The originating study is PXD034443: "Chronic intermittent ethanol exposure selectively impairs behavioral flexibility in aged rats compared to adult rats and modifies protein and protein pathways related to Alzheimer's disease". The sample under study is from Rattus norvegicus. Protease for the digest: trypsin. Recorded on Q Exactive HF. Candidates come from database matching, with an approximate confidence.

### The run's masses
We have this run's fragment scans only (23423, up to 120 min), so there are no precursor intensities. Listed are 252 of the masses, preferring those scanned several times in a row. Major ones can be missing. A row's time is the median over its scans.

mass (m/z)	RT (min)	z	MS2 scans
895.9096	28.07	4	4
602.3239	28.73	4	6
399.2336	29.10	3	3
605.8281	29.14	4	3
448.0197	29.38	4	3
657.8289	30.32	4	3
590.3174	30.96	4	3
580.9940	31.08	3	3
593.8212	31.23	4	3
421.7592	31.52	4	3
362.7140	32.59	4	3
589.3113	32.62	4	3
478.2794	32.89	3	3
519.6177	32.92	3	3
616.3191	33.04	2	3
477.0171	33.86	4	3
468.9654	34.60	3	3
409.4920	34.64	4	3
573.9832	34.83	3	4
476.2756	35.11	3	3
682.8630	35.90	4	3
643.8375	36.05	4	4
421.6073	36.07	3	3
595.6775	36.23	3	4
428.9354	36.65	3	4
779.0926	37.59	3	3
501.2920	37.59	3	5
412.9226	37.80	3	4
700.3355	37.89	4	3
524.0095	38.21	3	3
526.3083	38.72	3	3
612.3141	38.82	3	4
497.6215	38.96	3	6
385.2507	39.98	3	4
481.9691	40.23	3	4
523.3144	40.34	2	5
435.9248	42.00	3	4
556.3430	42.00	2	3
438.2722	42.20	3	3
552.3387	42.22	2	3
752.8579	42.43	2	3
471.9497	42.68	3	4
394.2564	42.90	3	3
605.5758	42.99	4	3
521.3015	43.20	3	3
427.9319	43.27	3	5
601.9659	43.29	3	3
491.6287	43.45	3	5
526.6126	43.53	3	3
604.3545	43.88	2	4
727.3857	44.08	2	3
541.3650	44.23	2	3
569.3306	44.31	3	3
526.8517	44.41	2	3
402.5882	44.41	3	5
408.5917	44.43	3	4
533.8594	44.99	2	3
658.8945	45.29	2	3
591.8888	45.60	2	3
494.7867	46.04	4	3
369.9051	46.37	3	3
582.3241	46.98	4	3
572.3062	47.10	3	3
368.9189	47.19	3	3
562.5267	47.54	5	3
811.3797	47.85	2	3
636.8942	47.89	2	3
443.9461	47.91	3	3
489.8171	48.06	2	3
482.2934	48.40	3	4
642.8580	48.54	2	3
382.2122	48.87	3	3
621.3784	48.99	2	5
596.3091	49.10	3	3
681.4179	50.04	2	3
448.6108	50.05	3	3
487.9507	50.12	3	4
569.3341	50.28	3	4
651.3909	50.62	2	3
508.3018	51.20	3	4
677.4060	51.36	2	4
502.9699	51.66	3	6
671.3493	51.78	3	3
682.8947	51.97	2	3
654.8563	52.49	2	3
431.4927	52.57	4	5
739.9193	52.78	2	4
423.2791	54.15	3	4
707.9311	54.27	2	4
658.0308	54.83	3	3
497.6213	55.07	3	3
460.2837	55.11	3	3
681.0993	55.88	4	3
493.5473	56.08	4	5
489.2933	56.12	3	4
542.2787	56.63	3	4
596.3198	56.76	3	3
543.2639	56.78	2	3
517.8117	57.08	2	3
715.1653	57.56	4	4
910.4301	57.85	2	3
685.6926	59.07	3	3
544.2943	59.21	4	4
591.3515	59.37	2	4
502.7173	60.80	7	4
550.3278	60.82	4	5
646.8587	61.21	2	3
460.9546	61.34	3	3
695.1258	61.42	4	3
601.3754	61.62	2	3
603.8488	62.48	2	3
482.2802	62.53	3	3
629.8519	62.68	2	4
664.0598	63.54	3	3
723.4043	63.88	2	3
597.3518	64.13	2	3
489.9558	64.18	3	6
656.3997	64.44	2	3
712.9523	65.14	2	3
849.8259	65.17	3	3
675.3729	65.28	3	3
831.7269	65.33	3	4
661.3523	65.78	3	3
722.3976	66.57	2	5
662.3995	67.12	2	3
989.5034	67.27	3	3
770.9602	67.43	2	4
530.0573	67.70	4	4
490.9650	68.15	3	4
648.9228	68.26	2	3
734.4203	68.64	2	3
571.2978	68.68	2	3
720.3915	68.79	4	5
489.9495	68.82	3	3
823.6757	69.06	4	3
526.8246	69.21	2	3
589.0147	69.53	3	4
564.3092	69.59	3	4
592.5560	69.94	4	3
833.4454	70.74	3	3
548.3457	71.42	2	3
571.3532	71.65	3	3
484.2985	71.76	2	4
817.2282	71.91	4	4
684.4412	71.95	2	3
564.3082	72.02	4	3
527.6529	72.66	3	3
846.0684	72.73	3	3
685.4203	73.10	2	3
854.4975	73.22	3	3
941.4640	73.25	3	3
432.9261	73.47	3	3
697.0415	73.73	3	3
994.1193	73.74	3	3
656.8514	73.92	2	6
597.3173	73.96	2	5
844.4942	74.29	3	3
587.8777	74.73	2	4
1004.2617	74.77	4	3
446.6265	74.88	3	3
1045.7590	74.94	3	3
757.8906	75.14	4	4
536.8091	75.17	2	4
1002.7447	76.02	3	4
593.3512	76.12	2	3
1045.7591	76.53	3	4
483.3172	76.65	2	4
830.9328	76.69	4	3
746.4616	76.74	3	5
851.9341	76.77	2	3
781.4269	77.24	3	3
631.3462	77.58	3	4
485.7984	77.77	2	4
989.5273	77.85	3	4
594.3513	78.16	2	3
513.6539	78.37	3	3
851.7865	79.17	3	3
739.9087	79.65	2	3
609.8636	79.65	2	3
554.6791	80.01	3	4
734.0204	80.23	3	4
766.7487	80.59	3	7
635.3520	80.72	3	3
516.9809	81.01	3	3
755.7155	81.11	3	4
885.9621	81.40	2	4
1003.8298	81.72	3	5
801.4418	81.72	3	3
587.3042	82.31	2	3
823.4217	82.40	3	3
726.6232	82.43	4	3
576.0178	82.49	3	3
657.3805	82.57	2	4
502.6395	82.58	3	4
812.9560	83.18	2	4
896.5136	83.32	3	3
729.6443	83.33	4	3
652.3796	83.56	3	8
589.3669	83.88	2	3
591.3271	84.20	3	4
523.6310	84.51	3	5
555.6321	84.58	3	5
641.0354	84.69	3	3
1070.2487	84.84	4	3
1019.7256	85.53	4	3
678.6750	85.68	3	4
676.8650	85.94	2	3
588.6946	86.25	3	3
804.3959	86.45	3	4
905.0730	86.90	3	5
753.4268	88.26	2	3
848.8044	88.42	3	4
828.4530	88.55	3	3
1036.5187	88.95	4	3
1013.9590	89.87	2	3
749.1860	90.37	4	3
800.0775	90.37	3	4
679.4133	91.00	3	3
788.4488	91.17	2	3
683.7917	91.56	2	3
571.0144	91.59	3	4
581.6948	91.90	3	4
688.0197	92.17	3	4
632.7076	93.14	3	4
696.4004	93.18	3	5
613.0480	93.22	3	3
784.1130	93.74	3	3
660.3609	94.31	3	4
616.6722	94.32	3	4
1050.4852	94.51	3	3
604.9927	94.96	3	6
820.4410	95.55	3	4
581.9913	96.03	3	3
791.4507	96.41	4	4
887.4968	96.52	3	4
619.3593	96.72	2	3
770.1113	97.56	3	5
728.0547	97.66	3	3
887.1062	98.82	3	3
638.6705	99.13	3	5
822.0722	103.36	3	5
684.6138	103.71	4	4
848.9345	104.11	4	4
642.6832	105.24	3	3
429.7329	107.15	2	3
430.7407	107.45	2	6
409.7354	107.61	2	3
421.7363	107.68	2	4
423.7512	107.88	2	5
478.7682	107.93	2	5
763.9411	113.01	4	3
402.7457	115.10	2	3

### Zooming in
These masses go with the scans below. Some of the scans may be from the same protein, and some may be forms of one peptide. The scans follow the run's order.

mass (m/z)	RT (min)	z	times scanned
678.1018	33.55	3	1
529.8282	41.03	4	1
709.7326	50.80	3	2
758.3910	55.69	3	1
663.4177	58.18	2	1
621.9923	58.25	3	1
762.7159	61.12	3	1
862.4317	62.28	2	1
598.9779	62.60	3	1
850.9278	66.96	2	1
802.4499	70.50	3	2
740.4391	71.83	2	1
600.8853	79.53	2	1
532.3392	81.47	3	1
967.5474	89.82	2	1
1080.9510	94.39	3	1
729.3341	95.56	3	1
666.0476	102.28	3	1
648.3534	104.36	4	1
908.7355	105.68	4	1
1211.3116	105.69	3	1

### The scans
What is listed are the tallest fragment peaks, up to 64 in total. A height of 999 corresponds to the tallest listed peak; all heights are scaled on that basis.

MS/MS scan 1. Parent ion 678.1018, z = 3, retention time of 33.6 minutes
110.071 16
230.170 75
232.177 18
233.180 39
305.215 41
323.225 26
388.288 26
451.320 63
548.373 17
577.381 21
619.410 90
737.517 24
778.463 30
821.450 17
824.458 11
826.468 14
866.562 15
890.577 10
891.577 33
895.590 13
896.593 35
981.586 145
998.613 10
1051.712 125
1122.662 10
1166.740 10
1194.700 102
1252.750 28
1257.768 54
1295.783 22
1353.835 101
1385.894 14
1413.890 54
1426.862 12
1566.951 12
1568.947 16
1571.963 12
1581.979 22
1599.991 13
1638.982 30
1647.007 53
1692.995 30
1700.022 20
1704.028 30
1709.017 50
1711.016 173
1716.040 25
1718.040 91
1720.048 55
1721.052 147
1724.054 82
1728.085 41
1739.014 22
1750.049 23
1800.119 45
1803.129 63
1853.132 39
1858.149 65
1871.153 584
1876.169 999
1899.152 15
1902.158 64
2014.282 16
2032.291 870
Candidate: [TMTpro]-K[TMTpro]EDK[TMTpro]PAK[TMTpro] (90%)
From: RCG34143 (Krt222, A6HIX3)
Annotation: whole tag (305.215), y_1 (451.320), y_3 (619.410), b_1 (737.517), b_2 (866.562), b_3 (981.586), y_4 (1051.712), y_5 (1166.740), y_6 (1295.783), a_4 (1385.894), b_4 (1413.890), b_6 (1581.979), prec (2032.291)

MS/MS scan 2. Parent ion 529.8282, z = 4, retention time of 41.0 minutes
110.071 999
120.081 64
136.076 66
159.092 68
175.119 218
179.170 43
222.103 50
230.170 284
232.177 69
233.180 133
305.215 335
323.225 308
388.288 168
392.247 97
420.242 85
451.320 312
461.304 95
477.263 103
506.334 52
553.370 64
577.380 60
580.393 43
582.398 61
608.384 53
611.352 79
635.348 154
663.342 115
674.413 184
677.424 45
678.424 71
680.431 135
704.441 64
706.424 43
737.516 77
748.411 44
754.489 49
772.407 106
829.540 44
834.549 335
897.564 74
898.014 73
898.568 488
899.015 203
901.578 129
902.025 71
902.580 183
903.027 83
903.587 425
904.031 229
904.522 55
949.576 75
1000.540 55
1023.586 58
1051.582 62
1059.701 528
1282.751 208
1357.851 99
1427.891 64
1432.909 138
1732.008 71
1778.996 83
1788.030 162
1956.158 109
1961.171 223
Candidate: [TMTpro]-K[TMTpro]ISTEDINK[TMTpro]R (90%)
From: ubiquitinyl hydrolase 1 (Usp11, A0A8L2QN44)
Annotation: y_1 (175.119), whole tag (305.215), y_3-NH3 (704.441), b_1 (737.516), y_4 (834.549), y_5 (949.576), b_6 (1282.751)

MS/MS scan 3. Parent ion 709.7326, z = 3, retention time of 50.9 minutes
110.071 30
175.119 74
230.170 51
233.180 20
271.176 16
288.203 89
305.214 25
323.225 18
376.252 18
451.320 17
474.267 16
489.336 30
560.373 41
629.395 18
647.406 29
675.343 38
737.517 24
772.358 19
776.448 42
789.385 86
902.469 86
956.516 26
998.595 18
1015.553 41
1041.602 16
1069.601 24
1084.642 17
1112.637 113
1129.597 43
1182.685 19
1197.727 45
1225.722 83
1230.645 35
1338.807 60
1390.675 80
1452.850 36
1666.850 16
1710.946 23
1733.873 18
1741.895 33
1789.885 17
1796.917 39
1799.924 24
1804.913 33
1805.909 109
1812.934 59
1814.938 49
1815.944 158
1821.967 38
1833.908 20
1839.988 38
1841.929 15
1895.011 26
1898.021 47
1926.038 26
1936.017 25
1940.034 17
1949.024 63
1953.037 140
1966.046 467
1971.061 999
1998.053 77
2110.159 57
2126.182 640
Candidate: [TMTpro]-K[TMTpro]C[Carbamidomethyl]TNILNSNGELR (99%)
From: Plasma membrane calcium-transporting ATPase 3 (Atp2b3, Q64568)
Annotation: y_1 (175.119), y_2-NH3 (271.176), y_2 (288.203), whole tag (305.214), y_4 (474.267), y_6 (675.343), b_1 (737.517), y_7-NH3 (772.358), y_7 (789.385), y_8 (902.469), b_3 (998.595), y_9 (1015.553), a_4 (1084.642), b_4 (1112.637), y_10 (1129.597), a_5 (1197.727), b_5 (1225.722), y_11 (1230.645), b_6 (1338.807), y_12 (1390.675), b_7 (1452.850), b_10 (1710.946), b_11-H2O (1821.967), b_11 (1839.988)

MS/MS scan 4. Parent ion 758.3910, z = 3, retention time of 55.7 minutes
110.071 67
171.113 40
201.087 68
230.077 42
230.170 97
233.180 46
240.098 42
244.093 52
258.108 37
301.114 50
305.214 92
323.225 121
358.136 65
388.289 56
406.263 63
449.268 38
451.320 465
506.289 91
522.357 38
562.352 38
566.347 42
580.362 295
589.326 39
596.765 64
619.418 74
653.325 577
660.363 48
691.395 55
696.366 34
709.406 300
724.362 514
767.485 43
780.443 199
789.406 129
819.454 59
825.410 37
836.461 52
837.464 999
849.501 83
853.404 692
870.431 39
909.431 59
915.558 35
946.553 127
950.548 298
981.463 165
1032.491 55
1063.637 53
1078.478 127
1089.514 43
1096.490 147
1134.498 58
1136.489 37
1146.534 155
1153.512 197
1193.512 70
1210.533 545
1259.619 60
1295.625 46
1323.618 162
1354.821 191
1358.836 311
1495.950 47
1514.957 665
Candidate: [TMTpro]-GSGM[Oxidation]AEQDGGLIGAEEK[TMTpro] (99%)
From: Amyloid beta precursor like protein 2 (Aplp2, P15943)
Annotation: GL internal (171.113), AE internal (201.087), DGG internal (230.077), EQ-H2O internal (240.098), QD internal (244.093), EQ internal (258.108), QDG internal (301.114), whole tag (305.214), QDGG internal (358.136), b_2 (449.268), y_1 (451.320), b_3 (506.289), y_2-H2O (562.352), y_2 (580.362), b_4-CH4SO (589.326), b_4 (653.325), b_5-CH4SO (660.363), y_3-H2O (691.395), a_5 (696.366), y_3 (709.406), b_5 (724.362), y_4 (780.443), b_6-CH4SO (789.406), y_5-H2O (819.454), a_6 (825.410), y_5 (837.464), b_6 (853.404), y_6 (950.548), b_7 (981.463), b_8-CH4SO (1032.491), y_7 (1063.637), b_8-H2O (1078.478), b_9-CH4SO (1089.514), b_8 (1096.490), b_9-NH3 (1136.489), b_10-CH4SO (1146.534), b_9 (1153.512), b_10-NH3 (1193.512), b_10 (1210.533), b_11-CH4SO (1259.619), a_11 (1295.625), b_11 (1323.618)

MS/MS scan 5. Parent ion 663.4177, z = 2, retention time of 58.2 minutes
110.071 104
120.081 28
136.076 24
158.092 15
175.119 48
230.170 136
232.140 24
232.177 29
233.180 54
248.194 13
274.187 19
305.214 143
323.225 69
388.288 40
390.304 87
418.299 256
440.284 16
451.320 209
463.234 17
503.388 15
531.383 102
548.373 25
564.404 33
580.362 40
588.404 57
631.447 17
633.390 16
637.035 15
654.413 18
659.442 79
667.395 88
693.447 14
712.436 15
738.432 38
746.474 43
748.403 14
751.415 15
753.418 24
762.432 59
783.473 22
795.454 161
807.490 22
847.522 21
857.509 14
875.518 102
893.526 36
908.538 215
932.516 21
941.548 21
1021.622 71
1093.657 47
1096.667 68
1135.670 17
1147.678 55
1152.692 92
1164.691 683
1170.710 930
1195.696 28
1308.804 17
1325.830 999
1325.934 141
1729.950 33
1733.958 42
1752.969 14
Candidate: [TMTpro]-LLGASEK[TMTpro] (99%)
From: Polynucleotide 5'-hydroxyl-kinase NOL9 (Nol9, A0A8I5YBW7)
Annotation: whole tag (305.214), a_1 (390.304), b_1 (418.299), y_1 (451.320), a_2 (503.388), b_2 (531.383), y_2 (580.362), b_3 (588.404), a_4 (631.447), prec-H2O++ (654.413), b_4 (659.442), y_3 (667.395), y_4 (738.432), b_5 (746.474), y_5 (795.454), a_6 (847.522), b_6-H2O (857.509), b_6 (875.518), y_6 (908.538), prec (1325.830)

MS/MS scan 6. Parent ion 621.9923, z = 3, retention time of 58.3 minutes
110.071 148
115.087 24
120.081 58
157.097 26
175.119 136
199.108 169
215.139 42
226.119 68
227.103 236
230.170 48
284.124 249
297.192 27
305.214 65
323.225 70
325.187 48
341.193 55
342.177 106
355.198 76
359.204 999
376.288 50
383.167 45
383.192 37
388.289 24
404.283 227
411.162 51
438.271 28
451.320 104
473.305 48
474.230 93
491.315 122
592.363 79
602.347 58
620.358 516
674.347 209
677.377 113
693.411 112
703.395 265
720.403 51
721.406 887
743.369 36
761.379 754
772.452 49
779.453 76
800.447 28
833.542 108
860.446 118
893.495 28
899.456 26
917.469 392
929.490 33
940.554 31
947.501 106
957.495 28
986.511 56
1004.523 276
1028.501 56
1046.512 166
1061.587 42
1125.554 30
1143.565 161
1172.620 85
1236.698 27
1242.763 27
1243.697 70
Candidate: [TMTpro]-VSETPEGVSSLDPSR (99%)
From: Cadherin EGF LAG seven-pass G-type receptor 2 (Celsr2, Q9QYP2)
Annotation: GV internal (157.097), y_1 (175.119), TP internal (199.108), PE internal (227.103), PEG internal (284.124), whole tag (305.214), y_3-H2O (341.193), y_3-NH3 (342.177), y_3 (359.204), a_1 (376.288), PEGV internal (383.192), b_1 (404.283), b_2-H2O (473.305), y_4 (474.230), b_2 (491.315), a_3 (592.363), b_3-H2O (602.347), b_3 (620.358), y_6 (674.347), a_4 (693.411), b_4-H2O (703.395), b_4 (721.406), y_7-H2O (743.369), y_7 (761.379), b_5-H2O (800.447), y_8 (860.446), y_9-H2O (899.456), y_9 (917.469), b_6-H2O (929.490), b_6 (947.501), b_7-H2O (986.511), b_7 (1004.523), y_10-H2O (1028.501), y_10 (1046.512), y_11-H2O (1125.554), y_11 (1143.565), b_9-H2O (1172.620)

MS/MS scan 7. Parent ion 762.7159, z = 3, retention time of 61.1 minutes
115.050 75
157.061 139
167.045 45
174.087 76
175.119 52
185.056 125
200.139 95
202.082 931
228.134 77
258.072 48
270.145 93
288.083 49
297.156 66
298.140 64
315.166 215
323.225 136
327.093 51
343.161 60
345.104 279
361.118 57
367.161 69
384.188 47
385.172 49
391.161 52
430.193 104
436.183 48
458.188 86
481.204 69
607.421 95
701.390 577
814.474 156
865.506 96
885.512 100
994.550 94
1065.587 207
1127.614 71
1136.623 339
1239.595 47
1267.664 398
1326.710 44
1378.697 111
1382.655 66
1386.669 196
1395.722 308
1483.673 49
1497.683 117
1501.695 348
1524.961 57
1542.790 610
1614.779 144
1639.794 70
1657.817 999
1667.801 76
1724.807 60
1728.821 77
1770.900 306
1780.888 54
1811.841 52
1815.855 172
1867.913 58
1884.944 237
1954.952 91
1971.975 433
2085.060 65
Candidate: SNLSNIDFQMAAEEEK[TMTpro]R (99%)
From: Adenylosuccinate lyase (Adsl, A6HSY1)
Annotation: a_2 (174.087), y_1 (175.119), b_2-NH3 (185.056), NL-CO internal (200.139), b_2 (202.082), NL internal (228.134), b_3-H2O (297.156), b_3-NH3 (298.140), b_3 (315.166), NID internal (343.161), b_4-H2O (384.188), b_4-NH3 (385.172), DFQ internal (391.161), SNID internal (430.193), y_2 (607.421), y_4 (865.506), y_5 (994.550), y_6 (1065.587), y_7 (1136.623), y_8 (1267.664), y_9-NH3 (1378.697), y_9 (1395.722), y_10 (1542.790), y_11-H2O (1639.794), y_11 (1657.817), y_12 (1770.900), y_13-NH3 (1867.913), y_13 (1884.944), y_14-NH3 (1954.952), y_14 (1971.975), y_15 (2085.060)

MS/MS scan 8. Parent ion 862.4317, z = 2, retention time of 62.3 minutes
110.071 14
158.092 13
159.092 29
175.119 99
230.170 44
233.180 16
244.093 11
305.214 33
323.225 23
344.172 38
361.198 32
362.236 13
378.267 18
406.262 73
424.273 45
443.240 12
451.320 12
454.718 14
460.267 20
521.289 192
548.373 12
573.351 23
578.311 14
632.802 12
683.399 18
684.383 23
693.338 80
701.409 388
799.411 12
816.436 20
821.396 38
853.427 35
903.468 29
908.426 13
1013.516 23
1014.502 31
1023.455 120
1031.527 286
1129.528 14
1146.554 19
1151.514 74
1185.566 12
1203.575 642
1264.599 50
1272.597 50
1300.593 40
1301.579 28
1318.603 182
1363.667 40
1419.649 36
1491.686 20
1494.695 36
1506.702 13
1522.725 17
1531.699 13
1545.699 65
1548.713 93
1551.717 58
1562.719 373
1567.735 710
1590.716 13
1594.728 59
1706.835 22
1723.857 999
Candidate: [TMTpro]-TN[Deamidated]GDQSDQLVWR (99%)
From: Copine-6 (Cpne6, A6KH05)
Annotation: y_1-NH3 (158.092), imm(W) (159.092), y_1 (175.119), DQ internal (244.093), whole tag (305.214), y_2-NH3 (344.172), y_2 (361.198), a_1 (378.267), b_1 (406.262), y_3-NH3 (443.240), y_3 (460.267), b_2 (521.289), y_4 (573.351), b_3 (578.311), y_5-NH3 (684.383), b_4 (693.338), y_5 (701.409), y_6-NH3 (799.411), y_6 (816.436), b_5 (821.396), prec-H2O++ (853.427), y_7 (903.468), b_6 (908.426), y_8-H2O (1013.516), y_8-NH3 (1014.502), b_7 (1023.455), y_8 (1031.527), y_9-NH3 (1129.528), y_9 (1146.554), b_8 (1151.514), y_10-H2O (1185.566), y_10 (1203.575), b_9 (1264.599), y_11-H2O (1300.593), y_11-NH3 (1301.579), y_11 (1318.603), b_10 (1363.667), prec (1723.857)

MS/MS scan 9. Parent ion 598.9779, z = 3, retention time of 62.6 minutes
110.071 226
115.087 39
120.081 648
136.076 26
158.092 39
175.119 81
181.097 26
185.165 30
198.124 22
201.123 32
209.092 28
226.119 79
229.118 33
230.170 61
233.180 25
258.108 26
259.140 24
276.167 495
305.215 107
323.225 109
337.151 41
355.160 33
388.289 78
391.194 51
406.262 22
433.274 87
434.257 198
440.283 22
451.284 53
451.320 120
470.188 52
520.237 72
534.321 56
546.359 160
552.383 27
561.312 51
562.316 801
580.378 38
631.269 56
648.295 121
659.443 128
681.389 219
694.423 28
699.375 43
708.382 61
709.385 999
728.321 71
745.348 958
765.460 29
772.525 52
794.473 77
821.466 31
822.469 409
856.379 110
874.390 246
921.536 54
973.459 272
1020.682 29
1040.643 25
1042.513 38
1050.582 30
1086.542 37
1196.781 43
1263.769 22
Candidate: [TMTpro]-EQFLVEPQEDTR (99%)
From: ubiquitinyl hydrolase 1 (Usp11, A0A8L2QN44)
Annotation: imm(F) (120.081), y_1-NH3 (158.092), y_1 (175.119), PQ-CO internal (198.124), VE-CO internal (201.123), PQ internal (226.119), VE internal (229.118), QE internal (258.108), y_2-NH3 (259.140), y_2 (276.167), whole tag (305.215), EPQ-H2O internal (337.151), EPQ internal (355.160), y_3 (391.194), a_1 (406.262), b_1 (434.257), PQED internal (470.188), y_4 (520.237), a_2 (534.321), b_2 (562.316), y_5-NH3 (631.269), y_5 (648.295), a_3 (681.389), b_3 (709.385), y_6-NH3 (728.321), y_6 (745.348), a_4 (794.473), b_4 (822.469), y_7-H2O (856.379), y_7 (874.390), b_5 (921.536), y_8 (973.459), b_6 (1050.582), y_9 (1086.542)

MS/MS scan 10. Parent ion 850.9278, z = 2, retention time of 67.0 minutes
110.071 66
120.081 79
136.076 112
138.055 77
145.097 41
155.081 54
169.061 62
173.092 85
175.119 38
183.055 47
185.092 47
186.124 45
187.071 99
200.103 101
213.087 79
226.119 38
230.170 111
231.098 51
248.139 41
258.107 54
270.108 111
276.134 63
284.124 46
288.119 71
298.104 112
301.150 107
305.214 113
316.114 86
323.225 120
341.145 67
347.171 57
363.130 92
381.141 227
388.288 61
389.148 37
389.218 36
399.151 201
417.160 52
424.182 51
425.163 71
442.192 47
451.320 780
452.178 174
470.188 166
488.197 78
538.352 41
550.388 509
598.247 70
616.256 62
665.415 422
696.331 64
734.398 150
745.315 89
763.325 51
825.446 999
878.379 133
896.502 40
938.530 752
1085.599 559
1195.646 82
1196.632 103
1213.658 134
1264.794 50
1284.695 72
Candidate: EGETAQFLC[Carbamidomethyl]DVK[TMTpro] (99%)
From: AH receptor-interacting protein (Aip, Q5FWY5)
Annotation: imm(F) (120.081), TA-CO internal (145.097), TA-H2O internal (155.081), b_2-H2O (169.061), TA internal (173.092), b_2 (187.071), AQ internal (200.103), ET-H2O internal (213.087), ET internal (231.098), QF-CO internal (248.139), QF internal (276.134), a_3 (288.119), b_3-H2O (298.104), TAQ internal (301.150), whole tag (305.214), b_3 (316.114), AQF internal (347.171), LC[Carbamidomethyl]D internal (389.148), QFL internal (389.218), b_4-H2O (399.151), b_4 (417.160), y_1 (451.320), b_5-H2O (470.188), b_5 (488.197), y_2 (550.388), b_6-H2O (598.247), b_6 (616.256), y_3 (665.415), b_7-H2O (745.315), b_7 (763.325), y_4 (825.446), y_5 (938.530), y_6 (1085.599), y_7-H2O (1195.646), y_7-NH3 (1196.632), y_7 (1213.658), y_8 (1284.695)

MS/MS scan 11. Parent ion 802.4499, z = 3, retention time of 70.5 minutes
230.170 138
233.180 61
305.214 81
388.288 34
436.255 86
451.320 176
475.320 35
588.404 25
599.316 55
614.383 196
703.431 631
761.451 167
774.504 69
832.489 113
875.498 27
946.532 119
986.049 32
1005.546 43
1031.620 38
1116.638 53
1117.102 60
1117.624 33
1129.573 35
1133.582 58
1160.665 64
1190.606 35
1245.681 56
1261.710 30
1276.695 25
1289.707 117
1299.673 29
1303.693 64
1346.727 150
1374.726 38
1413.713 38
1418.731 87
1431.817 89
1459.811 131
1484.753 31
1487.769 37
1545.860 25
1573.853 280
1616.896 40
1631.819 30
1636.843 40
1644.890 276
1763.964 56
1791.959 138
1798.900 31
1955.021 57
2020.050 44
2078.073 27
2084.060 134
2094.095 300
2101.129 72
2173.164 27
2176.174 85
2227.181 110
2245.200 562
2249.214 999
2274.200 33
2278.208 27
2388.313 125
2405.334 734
Candidate: [TMTpro]-MYK[TMTpro]EEGLNAFYK[TMTpro] (99%)
From: Solute carrier family 25 member 3 (Slc25a3, P16036)
Annotation: whole tag (305.214), b_1 (436.255), y_1 (451.320), b_2 (599.316), y_2 (614.383), y_3 (761.451), y_4 (832.489), y_5 (946.532), b_3 (1031.620), y_7 (1116.638), b_4 (1160.665), y_8 (1245.681), a_5 (1261.710), b_5 (1289.707), b_6 (1346.727), y_9 (1374.726), a_7 (1431.817), b_7 (1459.811), a_8 (1545.860), b_8 (1573.853), a_9 (1616.896), b_9 (1644.890), a_10 (1763.964), b_10 (1791.959), b_11 (1955.021), prec (2405.334)

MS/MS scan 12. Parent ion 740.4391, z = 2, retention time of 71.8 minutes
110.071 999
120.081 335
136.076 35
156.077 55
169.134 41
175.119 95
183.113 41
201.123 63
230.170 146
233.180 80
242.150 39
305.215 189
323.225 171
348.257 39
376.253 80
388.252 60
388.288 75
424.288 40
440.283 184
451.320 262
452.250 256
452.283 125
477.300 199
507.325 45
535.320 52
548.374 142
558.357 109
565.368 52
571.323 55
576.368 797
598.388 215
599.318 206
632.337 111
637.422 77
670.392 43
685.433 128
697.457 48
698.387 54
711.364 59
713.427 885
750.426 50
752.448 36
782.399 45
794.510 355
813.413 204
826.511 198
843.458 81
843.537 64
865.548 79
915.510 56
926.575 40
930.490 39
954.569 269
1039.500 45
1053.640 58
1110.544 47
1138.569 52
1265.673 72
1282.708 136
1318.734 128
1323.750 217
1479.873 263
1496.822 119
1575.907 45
Candidate: [TMTpro]-FIYDSVK[TMTpro] (85%); alternatively other (15%)
From: Solute carrier family 25 member 3 (Slc25a3, P16036)
Annotation: imm(F) (120.081), imm(Y) (136.076), whole tag (305.215), a_1 (424.288), y_1 (451.320), b_1 (452.283), b_2 (565.368), y_3 (637.422), y_4 (752.448), b_4 (843.458), y_5 (915.510), b_5 (930.490), prec (1479.873)

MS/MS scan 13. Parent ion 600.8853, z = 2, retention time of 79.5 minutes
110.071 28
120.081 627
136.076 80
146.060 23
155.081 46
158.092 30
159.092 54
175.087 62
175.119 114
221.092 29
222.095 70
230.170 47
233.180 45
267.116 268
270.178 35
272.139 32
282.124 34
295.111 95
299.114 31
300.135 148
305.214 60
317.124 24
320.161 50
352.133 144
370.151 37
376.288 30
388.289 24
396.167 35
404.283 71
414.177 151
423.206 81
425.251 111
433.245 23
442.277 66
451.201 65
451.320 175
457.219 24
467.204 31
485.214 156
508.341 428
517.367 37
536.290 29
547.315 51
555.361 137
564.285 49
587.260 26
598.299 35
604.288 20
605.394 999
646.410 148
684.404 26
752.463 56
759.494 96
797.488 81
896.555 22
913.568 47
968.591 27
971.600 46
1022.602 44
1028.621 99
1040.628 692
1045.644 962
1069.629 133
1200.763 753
Candidate: [TMTpro]-VIELPGIR (90%)
From: ubiquitinyl hydrolase 1 (Usp11, A0A8L2QN44)
Annotation: y_1-NH3 (158.092), y_1 (175.119), whole tag (305.214), a_1 (376.288), b_1 (404.283), y_4-NH3 (425.251), y_4 (442.277), b_2 (517.367), y_5 (555.361), b_3 (646.410), y_6 (684.404), b_4 (759.494), y_7 (797.488), b_6 (913.568), prec (1200.763)

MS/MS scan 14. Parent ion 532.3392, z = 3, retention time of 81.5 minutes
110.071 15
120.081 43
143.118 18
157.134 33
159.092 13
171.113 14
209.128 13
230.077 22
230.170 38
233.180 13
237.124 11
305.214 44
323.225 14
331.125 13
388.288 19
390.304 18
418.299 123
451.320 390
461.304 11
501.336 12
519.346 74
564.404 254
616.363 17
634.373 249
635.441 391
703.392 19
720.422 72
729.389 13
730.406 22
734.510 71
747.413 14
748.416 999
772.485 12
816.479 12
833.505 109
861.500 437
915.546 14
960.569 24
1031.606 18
Candidate: [TMTpro]-LTDNLVALK[TMTpro] (99%)
From: ubiquitinyl hydrolase 1 (Usp11, A0A8L2QN44)
Annotation: VA-CO internal (143.118), VA internal (171.113), DN internal (230.077), whole tag (305.214), TDN internal (331.125), a_1 (390.304), b_1 (418.299), y_1 (451.320), b_2-H2O (501.336), b_2 (519.346), y_2 (564.404), b_3-H2O (616.363), b_3 (634.373), y_3 (635.441), a_4 (720.422), b_4-H2O (730.406), y_4 (734.510), b_4 (748.416), a_5 (833.505), b_5 (861.500), b_6 (960.569), b_7 (1031.606)

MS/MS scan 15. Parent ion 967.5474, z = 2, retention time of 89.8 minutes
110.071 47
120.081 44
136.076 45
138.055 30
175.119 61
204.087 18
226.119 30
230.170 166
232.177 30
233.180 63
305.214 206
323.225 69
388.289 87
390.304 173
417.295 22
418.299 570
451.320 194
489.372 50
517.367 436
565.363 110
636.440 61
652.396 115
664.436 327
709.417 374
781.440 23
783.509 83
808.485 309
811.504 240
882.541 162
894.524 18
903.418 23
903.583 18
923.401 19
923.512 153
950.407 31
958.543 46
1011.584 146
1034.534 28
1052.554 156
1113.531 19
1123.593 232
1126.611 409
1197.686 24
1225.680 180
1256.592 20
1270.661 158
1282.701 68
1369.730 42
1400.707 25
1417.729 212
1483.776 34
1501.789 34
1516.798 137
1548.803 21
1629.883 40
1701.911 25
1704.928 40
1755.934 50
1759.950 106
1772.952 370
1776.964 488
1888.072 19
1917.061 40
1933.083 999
Candidate: [TMTpro]-LVFFAEDVGSNK[TMTpro] (99%)
From: Amyloid-beta precursor protein (App, P08592)
Annotation: imm(F) (120.081), whole tag (305.214), a_1 (390.304), b_1 (418.299), y_1 (451.320), a_2 (489.372), b_2 (517.367), y_2 (565.363), a_3 (636.440), y_3 (652.396), b_3 (664.436), y_4 (709.417), a_4 (783.509), y_5 (808.485), b_4 (811.504), b_5 (882.541), y_6 (923.512), prec-H2O++ (958.543), b_6 (1011.584), y_7 (1052.554), y_8 (1123.593), b_7 (1126.611), a_8 (1197.686), b_8 (1225.680), y_9 (1270.661), b_9 (1282.701), b_10 (1369.730), y_10-NH3 (1400.707), y_10 (1417.729), b_11 (1483.776), y_11 (1516.798)

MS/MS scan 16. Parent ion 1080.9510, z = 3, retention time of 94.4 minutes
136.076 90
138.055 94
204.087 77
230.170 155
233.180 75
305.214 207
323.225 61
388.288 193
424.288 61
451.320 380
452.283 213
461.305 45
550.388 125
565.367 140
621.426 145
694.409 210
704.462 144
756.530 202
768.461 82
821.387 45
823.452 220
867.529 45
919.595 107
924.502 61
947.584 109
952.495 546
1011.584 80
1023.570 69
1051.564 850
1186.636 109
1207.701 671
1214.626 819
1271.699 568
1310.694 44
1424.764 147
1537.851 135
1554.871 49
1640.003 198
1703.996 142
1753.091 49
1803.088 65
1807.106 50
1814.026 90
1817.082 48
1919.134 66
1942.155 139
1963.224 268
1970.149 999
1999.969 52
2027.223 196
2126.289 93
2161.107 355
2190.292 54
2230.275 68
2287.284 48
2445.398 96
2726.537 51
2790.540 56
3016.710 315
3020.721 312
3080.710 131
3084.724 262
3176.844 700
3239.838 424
Candidate: [TMTpro]-FLEEEVYPLLK[TMTpro]PYGSVM[Oxidation]AVK[TMTpro] (99%)
From: Adenylosuccinate lyase (Adsl, A6HSY1)
Annotation: imm(Y) (136.076), whole tag (305.214), a_1 (424.288), y_1 (451.320), b_1 (452.283), y_2 (550.388), b_2 (565.367), y_3 (621.426), b_3 (694.409), y_4-CH4SO (704.462), PLLK[TMTpro] internal (756.530), y_4 (768.461), b_4 (823.452), y_5 (867.529), a_5 (924.502), y_7-CH4SO (947.584), b_5 (952.495), y_7 (1011.584), a_6 (1023.570), b_6 (1051.564), a_7 (1186.636), y_9-CH4SO (1207.701), b_7 (1214.626), y_9 (1271.699), b_9 (1424.764), b_10 (1537.851), y_10-CH4SO (1640.003), y_10 (1703.996), y_11-CH4SO (1753.091), y_11 (1817.082), a_11 (1942.155), y_13-CH4SO (1963.224), b_11 (1970.149), y_13 (2027.223), y_14-CH4SO (2126.289), y_14 (2190.292), b_13 (2230.275), b_14 (2287.284), b_19-CH4SO (2726.537), b_19 (2790.540)

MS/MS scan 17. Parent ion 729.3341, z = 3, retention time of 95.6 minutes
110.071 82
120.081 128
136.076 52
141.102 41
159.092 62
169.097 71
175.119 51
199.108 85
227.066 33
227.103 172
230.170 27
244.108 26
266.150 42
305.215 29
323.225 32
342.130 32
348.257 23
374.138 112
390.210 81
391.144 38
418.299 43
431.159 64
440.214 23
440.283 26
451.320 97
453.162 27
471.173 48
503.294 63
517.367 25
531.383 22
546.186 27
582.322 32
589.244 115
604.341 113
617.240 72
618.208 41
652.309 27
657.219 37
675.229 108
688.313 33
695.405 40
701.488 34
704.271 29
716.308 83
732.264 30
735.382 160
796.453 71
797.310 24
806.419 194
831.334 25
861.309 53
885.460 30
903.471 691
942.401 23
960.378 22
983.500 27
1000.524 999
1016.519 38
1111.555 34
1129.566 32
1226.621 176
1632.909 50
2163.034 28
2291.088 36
Candidate: [Acetyl]-SDPEM[Oxidation]GWVPEPPAMTLGASR (99%)
From: Copine-6 (Cpne6, A6KH05)
Annotation: PA-CO internal (141.102), imm(W) (159.092), PA internal (169.097), y_1 (175.119), PE-CO internal (199.108), b_2-H2O (227.066), PE internal (227.103), GW internal (244.108), PPA internal (266.150), b_3 (342.130), PEM[Oxidation] internal (374.138), y_4 (390.210), M[Oxidation]GW internal (391.144), PEM[Oxidation]G internal (431.159), b_4-H2O (453.162), b_4 (471.173), y_5 (503.294), y_6 (604.341), PEM[Oxidation]GW internal (617.240), b_5 (618.208), b_6-H2O (657.219), b_6 (675.229), PEM[Oxidation]GWV internal (716.308), y_7 (735.382), b_7-CH4SO (797.310), y_8 (806.419), b_7 (861.309), y_9-H2O (885.460), y_9 (903.471), b_8 (960.378), y_10-NH3 (983.500), y_10 (1000.524), y_11-H2O (1111.555), y_11 (1129.566), y_12 (1226.621)

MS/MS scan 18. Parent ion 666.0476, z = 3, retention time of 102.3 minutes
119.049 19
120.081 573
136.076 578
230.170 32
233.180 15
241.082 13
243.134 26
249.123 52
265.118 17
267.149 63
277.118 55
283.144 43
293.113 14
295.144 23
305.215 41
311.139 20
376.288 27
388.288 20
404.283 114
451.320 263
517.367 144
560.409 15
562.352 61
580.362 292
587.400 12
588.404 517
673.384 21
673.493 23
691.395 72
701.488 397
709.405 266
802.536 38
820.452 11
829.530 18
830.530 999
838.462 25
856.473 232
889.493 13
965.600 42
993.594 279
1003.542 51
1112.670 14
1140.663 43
Candidate: [TMTpro]-VLAIEYFFEEK[TMTpro] (99%)
From: Copine-6 (Cpne6, A6KH05)
Annotation: imm(F) (120.081), imm(Y) (136.076), IE internal (243.134), FE-CO internal (249.123), EY-CO internal (265.118), FF-CO internal (267.149), FE internal (277.118), YF-CO internal (283.144), EY internal (293.113), FF internal (295.144), whole tag (305.215), YF internal (311.139), a_1 (376.288), b_1 (404.283), y_1 (451.320), b_2 (517.367), a_3 (560.409), y_2-H2O (562.352), y_2 (580.362), b_3 (588.404), a_4 (673.493), y_3-H2O (691.395), b_4 (701.488), y_3 (709.405), a_5 (802.536), b_5 (830.530), y_4-H2O (838.462), y_4 (856.473), a_6 (965.600), b_6 (993.594), y_5 (1003.542), a_7 (1112.670), b_7 (1140.663)

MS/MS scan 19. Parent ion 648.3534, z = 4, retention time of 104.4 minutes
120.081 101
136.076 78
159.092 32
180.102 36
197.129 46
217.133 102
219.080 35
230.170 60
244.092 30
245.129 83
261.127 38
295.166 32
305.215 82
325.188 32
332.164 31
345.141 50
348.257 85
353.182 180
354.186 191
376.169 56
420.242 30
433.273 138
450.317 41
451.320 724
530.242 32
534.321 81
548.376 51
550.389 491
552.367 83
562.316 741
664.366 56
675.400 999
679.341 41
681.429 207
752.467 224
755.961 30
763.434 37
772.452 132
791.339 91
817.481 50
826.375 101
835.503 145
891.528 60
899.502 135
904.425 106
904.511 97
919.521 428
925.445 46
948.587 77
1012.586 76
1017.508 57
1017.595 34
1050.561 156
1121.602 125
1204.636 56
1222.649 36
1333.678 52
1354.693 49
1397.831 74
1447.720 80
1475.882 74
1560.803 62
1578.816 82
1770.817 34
Candidate: [TMTpro]-QELPFMATENIIM[Oxidation]AMVK[TMTpro] (99%)
From: Adenylosuccinate lyase (Adsl, A6HSY1)
Annotation: imm(F) (120.081), PF-CO internal (217.133), M[Oxidation]A internal (219.080), EN internal (244.092), PF internal (245.129), IM[Oxidation] internal (261.127), whole tag (305.215), IM[Oxidation]A internal (332.164), TEN internal (345.141), PFM internal (376.169), b_1 (433.273), y_1 (451.320), a_2 (534.321), y_2 (550.389), b_2 (562.316), b_3 (675.400), y_3 (681.429), y_4 (752.467), b_4 (772.452), y_5-CH4SO (835.503), a_5 (891.528), y_5 (899.502), b_5 (919.521), y_6-CH4SO (948.587), y_6 (1012.586), b_6 (1050.561), b_7 (1121.602), b_8-H2O (1204.636), b_8 (1222.649), b_9-H2O (1333.678), b_10-H2O (1447.720), b_11-H2O (1560.803), b_11 (1578.816)
Likely co-fragmented peptide: [TMTpro]-C[Carbamidomethyl]VDM[Oxidation]VISELISTVR/3 at m/z 648.01, with b_3 (679.341), y_7 (817.481), b_4 (826.375), y_8 (904.511), b_5 (925.445), y_9 (1017.595)

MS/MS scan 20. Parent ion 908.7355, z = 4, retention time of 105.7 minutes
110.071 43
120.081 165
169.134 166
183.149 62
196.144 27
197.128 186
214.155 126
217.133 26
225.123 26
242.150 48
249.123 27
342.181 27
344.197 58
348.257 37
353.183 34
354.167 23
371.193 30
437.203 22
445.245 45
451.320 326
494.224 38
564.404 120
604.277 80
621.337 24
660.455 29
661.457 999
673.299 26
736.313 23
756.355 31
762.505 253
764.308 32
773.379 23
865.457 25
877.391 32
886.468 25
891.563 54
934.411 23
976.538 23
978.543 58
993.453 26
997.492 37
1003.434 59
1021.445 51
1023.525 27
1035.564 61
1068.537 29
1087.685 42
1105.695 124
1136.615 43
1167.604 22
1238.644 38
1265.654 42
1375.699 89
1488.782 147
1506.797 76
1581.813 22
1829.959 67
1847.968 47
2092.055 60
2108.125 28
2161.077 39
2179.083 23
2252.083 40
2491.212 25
Candidate: QIETGPFLEAVAHLPPFFDC[Carbamidomethyl]LGSPVFTPIK[TMTpro] (90%)
From: Glycolipid transfer protein (GLTP, B0BNM9)
Annotation: imm(H) (110.071), imm(F) (120.081), PV-CO internal (169.134), PV internal (197.128), a_2 (214.155), b_2-NH3 (225.123), b_2 (242.150), FT internal (249.123), PPF internal (342.181), PVF internal (344.197), b_3-H2O (353.183), b_3-NH3 (354.167), b_3 (371.193), PVFT internal (445.245), y_1 (451.320), y_2 (564.404), PPFFD internal (604.277), y_3 (661.457), b_7-NH3 (756.355), y_4 (762.505), PPFFDC[Carbamidomethyl] internal (764.308), b_7 (773.379), b_8 (886.468), y_5-H2O (891.563), b_9-H2O (997.492), b_10-H2O (1068.537), y_7-H2O (1087.685), y_7 (1105.695), b_11-H2O (1167.604), b_12-H2O (1238.644), b_13-H2O (1375.699), b_14-H2O (1488.782), b_14 (1506.797), b_17-H2O (1829.959), b_17 (1847.968), b_19-H2O (2092.055), y_16-H2O (2108.125), b_20-H2O (2252.083)

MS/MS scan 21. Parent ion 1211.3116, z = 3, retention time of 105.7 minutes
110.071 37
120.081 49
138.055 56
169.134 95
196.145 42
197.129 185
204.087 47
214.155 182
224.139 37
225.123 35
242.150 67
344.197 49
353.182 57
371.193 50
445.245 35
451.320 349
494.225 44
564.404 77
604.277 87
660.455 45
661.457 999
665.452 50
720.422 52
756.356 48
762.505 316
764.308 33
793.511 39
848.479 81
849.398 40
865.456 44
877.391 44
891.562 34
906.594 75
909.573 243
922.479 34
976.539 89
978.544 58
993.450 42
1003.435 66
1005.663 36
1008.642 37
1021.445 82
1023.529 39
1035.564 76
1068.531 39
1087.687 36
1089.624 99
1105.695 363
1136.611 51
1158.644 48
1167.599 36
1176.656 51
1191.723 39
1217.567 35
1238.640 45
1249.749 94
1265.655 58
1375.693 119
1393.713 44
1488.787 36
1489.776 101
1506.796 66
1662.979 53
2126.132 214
Same neutral mass as scan 20, in a different charge state and at about the same time. Recurring here: scan 20's b_2, b_3, b_14, y_1, y_2, y_3, y_4 and y_7.
Candidate: QIETGPFLEAVAHLPPFFDC[Carbamidomethyl]LGSPVFTPIK[TMTpro] (90%)
From: Glycolipid transfer protein (GLTP, B0BNM9)
Annotation: imm(H) (110.071), imm(F) (120.081), PV-CO internal (169.134), PV internal (197.129), a_2 (214.155), b_2-H2O (224.139), b_2-NH3 (225.123), b_2 (242.150), PVF internal (344.197), b_3-H2O (353.182), b_3 (371.193), PVFT internal (445.245), y_1 (451.320), y_2 (564.404), PPFFD internal (604.277), y_3 (661.457), b_7-NH3 (756.356), y_4 (762.505), PPFFDC[Carbamidomethyl] internal (764.308), y_5-H2O (891.562), y_5 (909.573), y_6 (1008.642), b_10-H2O (1068.531), y_7-H2O (1087.687), y_7 (1105.695), b_11-H2O (1167.599), b_12-H2O (1238.640), y_9 (1249.749), b_13-H2O (1375.693), b_13 (1393.713), b_14-H2O (1488.787), b_14-NH3 (1489.776), b_14 (1506.796), y_16 (2126.132)

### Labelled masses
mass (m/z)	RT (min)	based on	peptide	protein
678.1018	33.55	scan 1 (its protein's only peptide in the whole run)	[TMTpro]-K[TMTpro]EDK[TMTpro]PAK[TMTpro]	Krt222 (rests on one peptide)
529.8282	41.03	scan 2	[TMTpro]-K[TMTpro]ISTEDINK[TMTpro]R	Usp11
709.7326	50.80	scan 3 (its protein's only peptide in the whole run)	[TMTpro]-K[TMTpro]C[Carbamidomethyl]TNILNSNGELR	Atp2b3 (rests on one peptide)
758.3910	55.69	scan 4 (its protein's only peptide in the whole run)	[TMTpro]-GSGM[Oxidation]AEQDGGLIGAEEK[TMTpro]	Aplp2 (rests on one peptide)
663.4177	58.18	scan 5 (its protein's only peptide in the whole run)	[TMTpro]-LLGASEK[TMTpro]	Nol9 (rests on one peptide)
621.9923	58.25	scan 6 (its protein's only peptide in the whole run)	[TMTpro]-VSETPEGVSSLDPSR	Celsr2 (rests on one peptide)
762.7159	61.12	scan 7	SNLSNIDFQMAAEEEK[TMTpro]R	Adsl
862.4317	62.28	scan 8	[TMTpro]-TN[Deamidated]GDQSDQLVWR	Cpne6
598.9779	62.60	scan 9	[TMTpro]-EQFLVEPQEDTR	Usp11
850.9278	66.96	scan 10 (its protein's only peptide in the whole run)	EGETAQFLC[Carbamidomethyl]DVK[TMTpro]	Aip (rests on one peptide)
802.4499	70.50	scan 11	[TMTpro]-MYK[TMTpro]EEGLNAFYK[TMTpro]	Slc25a3
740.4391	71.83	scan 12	[TMTpro]-FIYDSVK[TMTpro]	Slc25a3
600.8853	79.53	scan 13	[TMTpro]-VIELPGIR	Usp11
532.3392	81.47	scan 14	[TMTpro]-LTDNLVALK[TMTpro]	Usp11
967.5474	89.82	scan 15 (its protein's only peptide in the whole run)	[TMTpro]-LVFFAEDVGSNK[TMTpro]	App (rests on one peptide)
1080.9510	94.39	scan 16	[TMTpro]-FLEEEVYPLLK[TMTpro]PYGSVM[Oxidation]AVK[TMTpro]	Adsl
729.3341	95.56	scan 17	[Acetyl]-SDPEM[Oxidation]GWVPEPPAMTLGASR	Cpne6
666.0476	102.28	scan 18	[TMTpro]-VLAIEYFFEEK[TMTpro]	Cpne6
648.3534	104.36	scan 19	[TMTpro]-QELPFMATENIIM[Oxidation]AMVK[TMTpro]	Adsl
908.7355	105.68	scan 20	QIETGPFLEAVAHLPPFFDC[Carbamidomethyl]LGSPVFTPIK[TMTpro]	GLTP
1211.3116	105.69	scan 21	QIETGPFLEAVAHLPPFFDC[Carbamidomethyl]LGSPVFTPIK[TMTpro]	GLTP

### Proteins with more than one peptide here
- Scans 2, 9, 13 and 14: 4 peptides of ubiquitinyl hydrolase 1 (Usp11, A0A8L2QN44). These scans cover residues 108-117, 186-194, 627-634 and 674-685 of its 1416 residues.
- Scans 7, 16 and 19: 3 peptides of Adenylosuccinate lyase (Adsl, A6HSY1). These scans cover residues 67-83, 375-391 and 460-479 of its 484 residues.
- Scans 8, 17 and 18: 3 peptides of Copine-6 (Cpne6, A6KH05). These scans cover residues 2-21, 74-84 and 181-192 of its 557 residues.
- Scans 11 and 12: 2 peptides of Solute carrier family 25 member 3 (Slc25a3, P16036). These scans cover residues 201-212 and 325-331 of its 356 residues.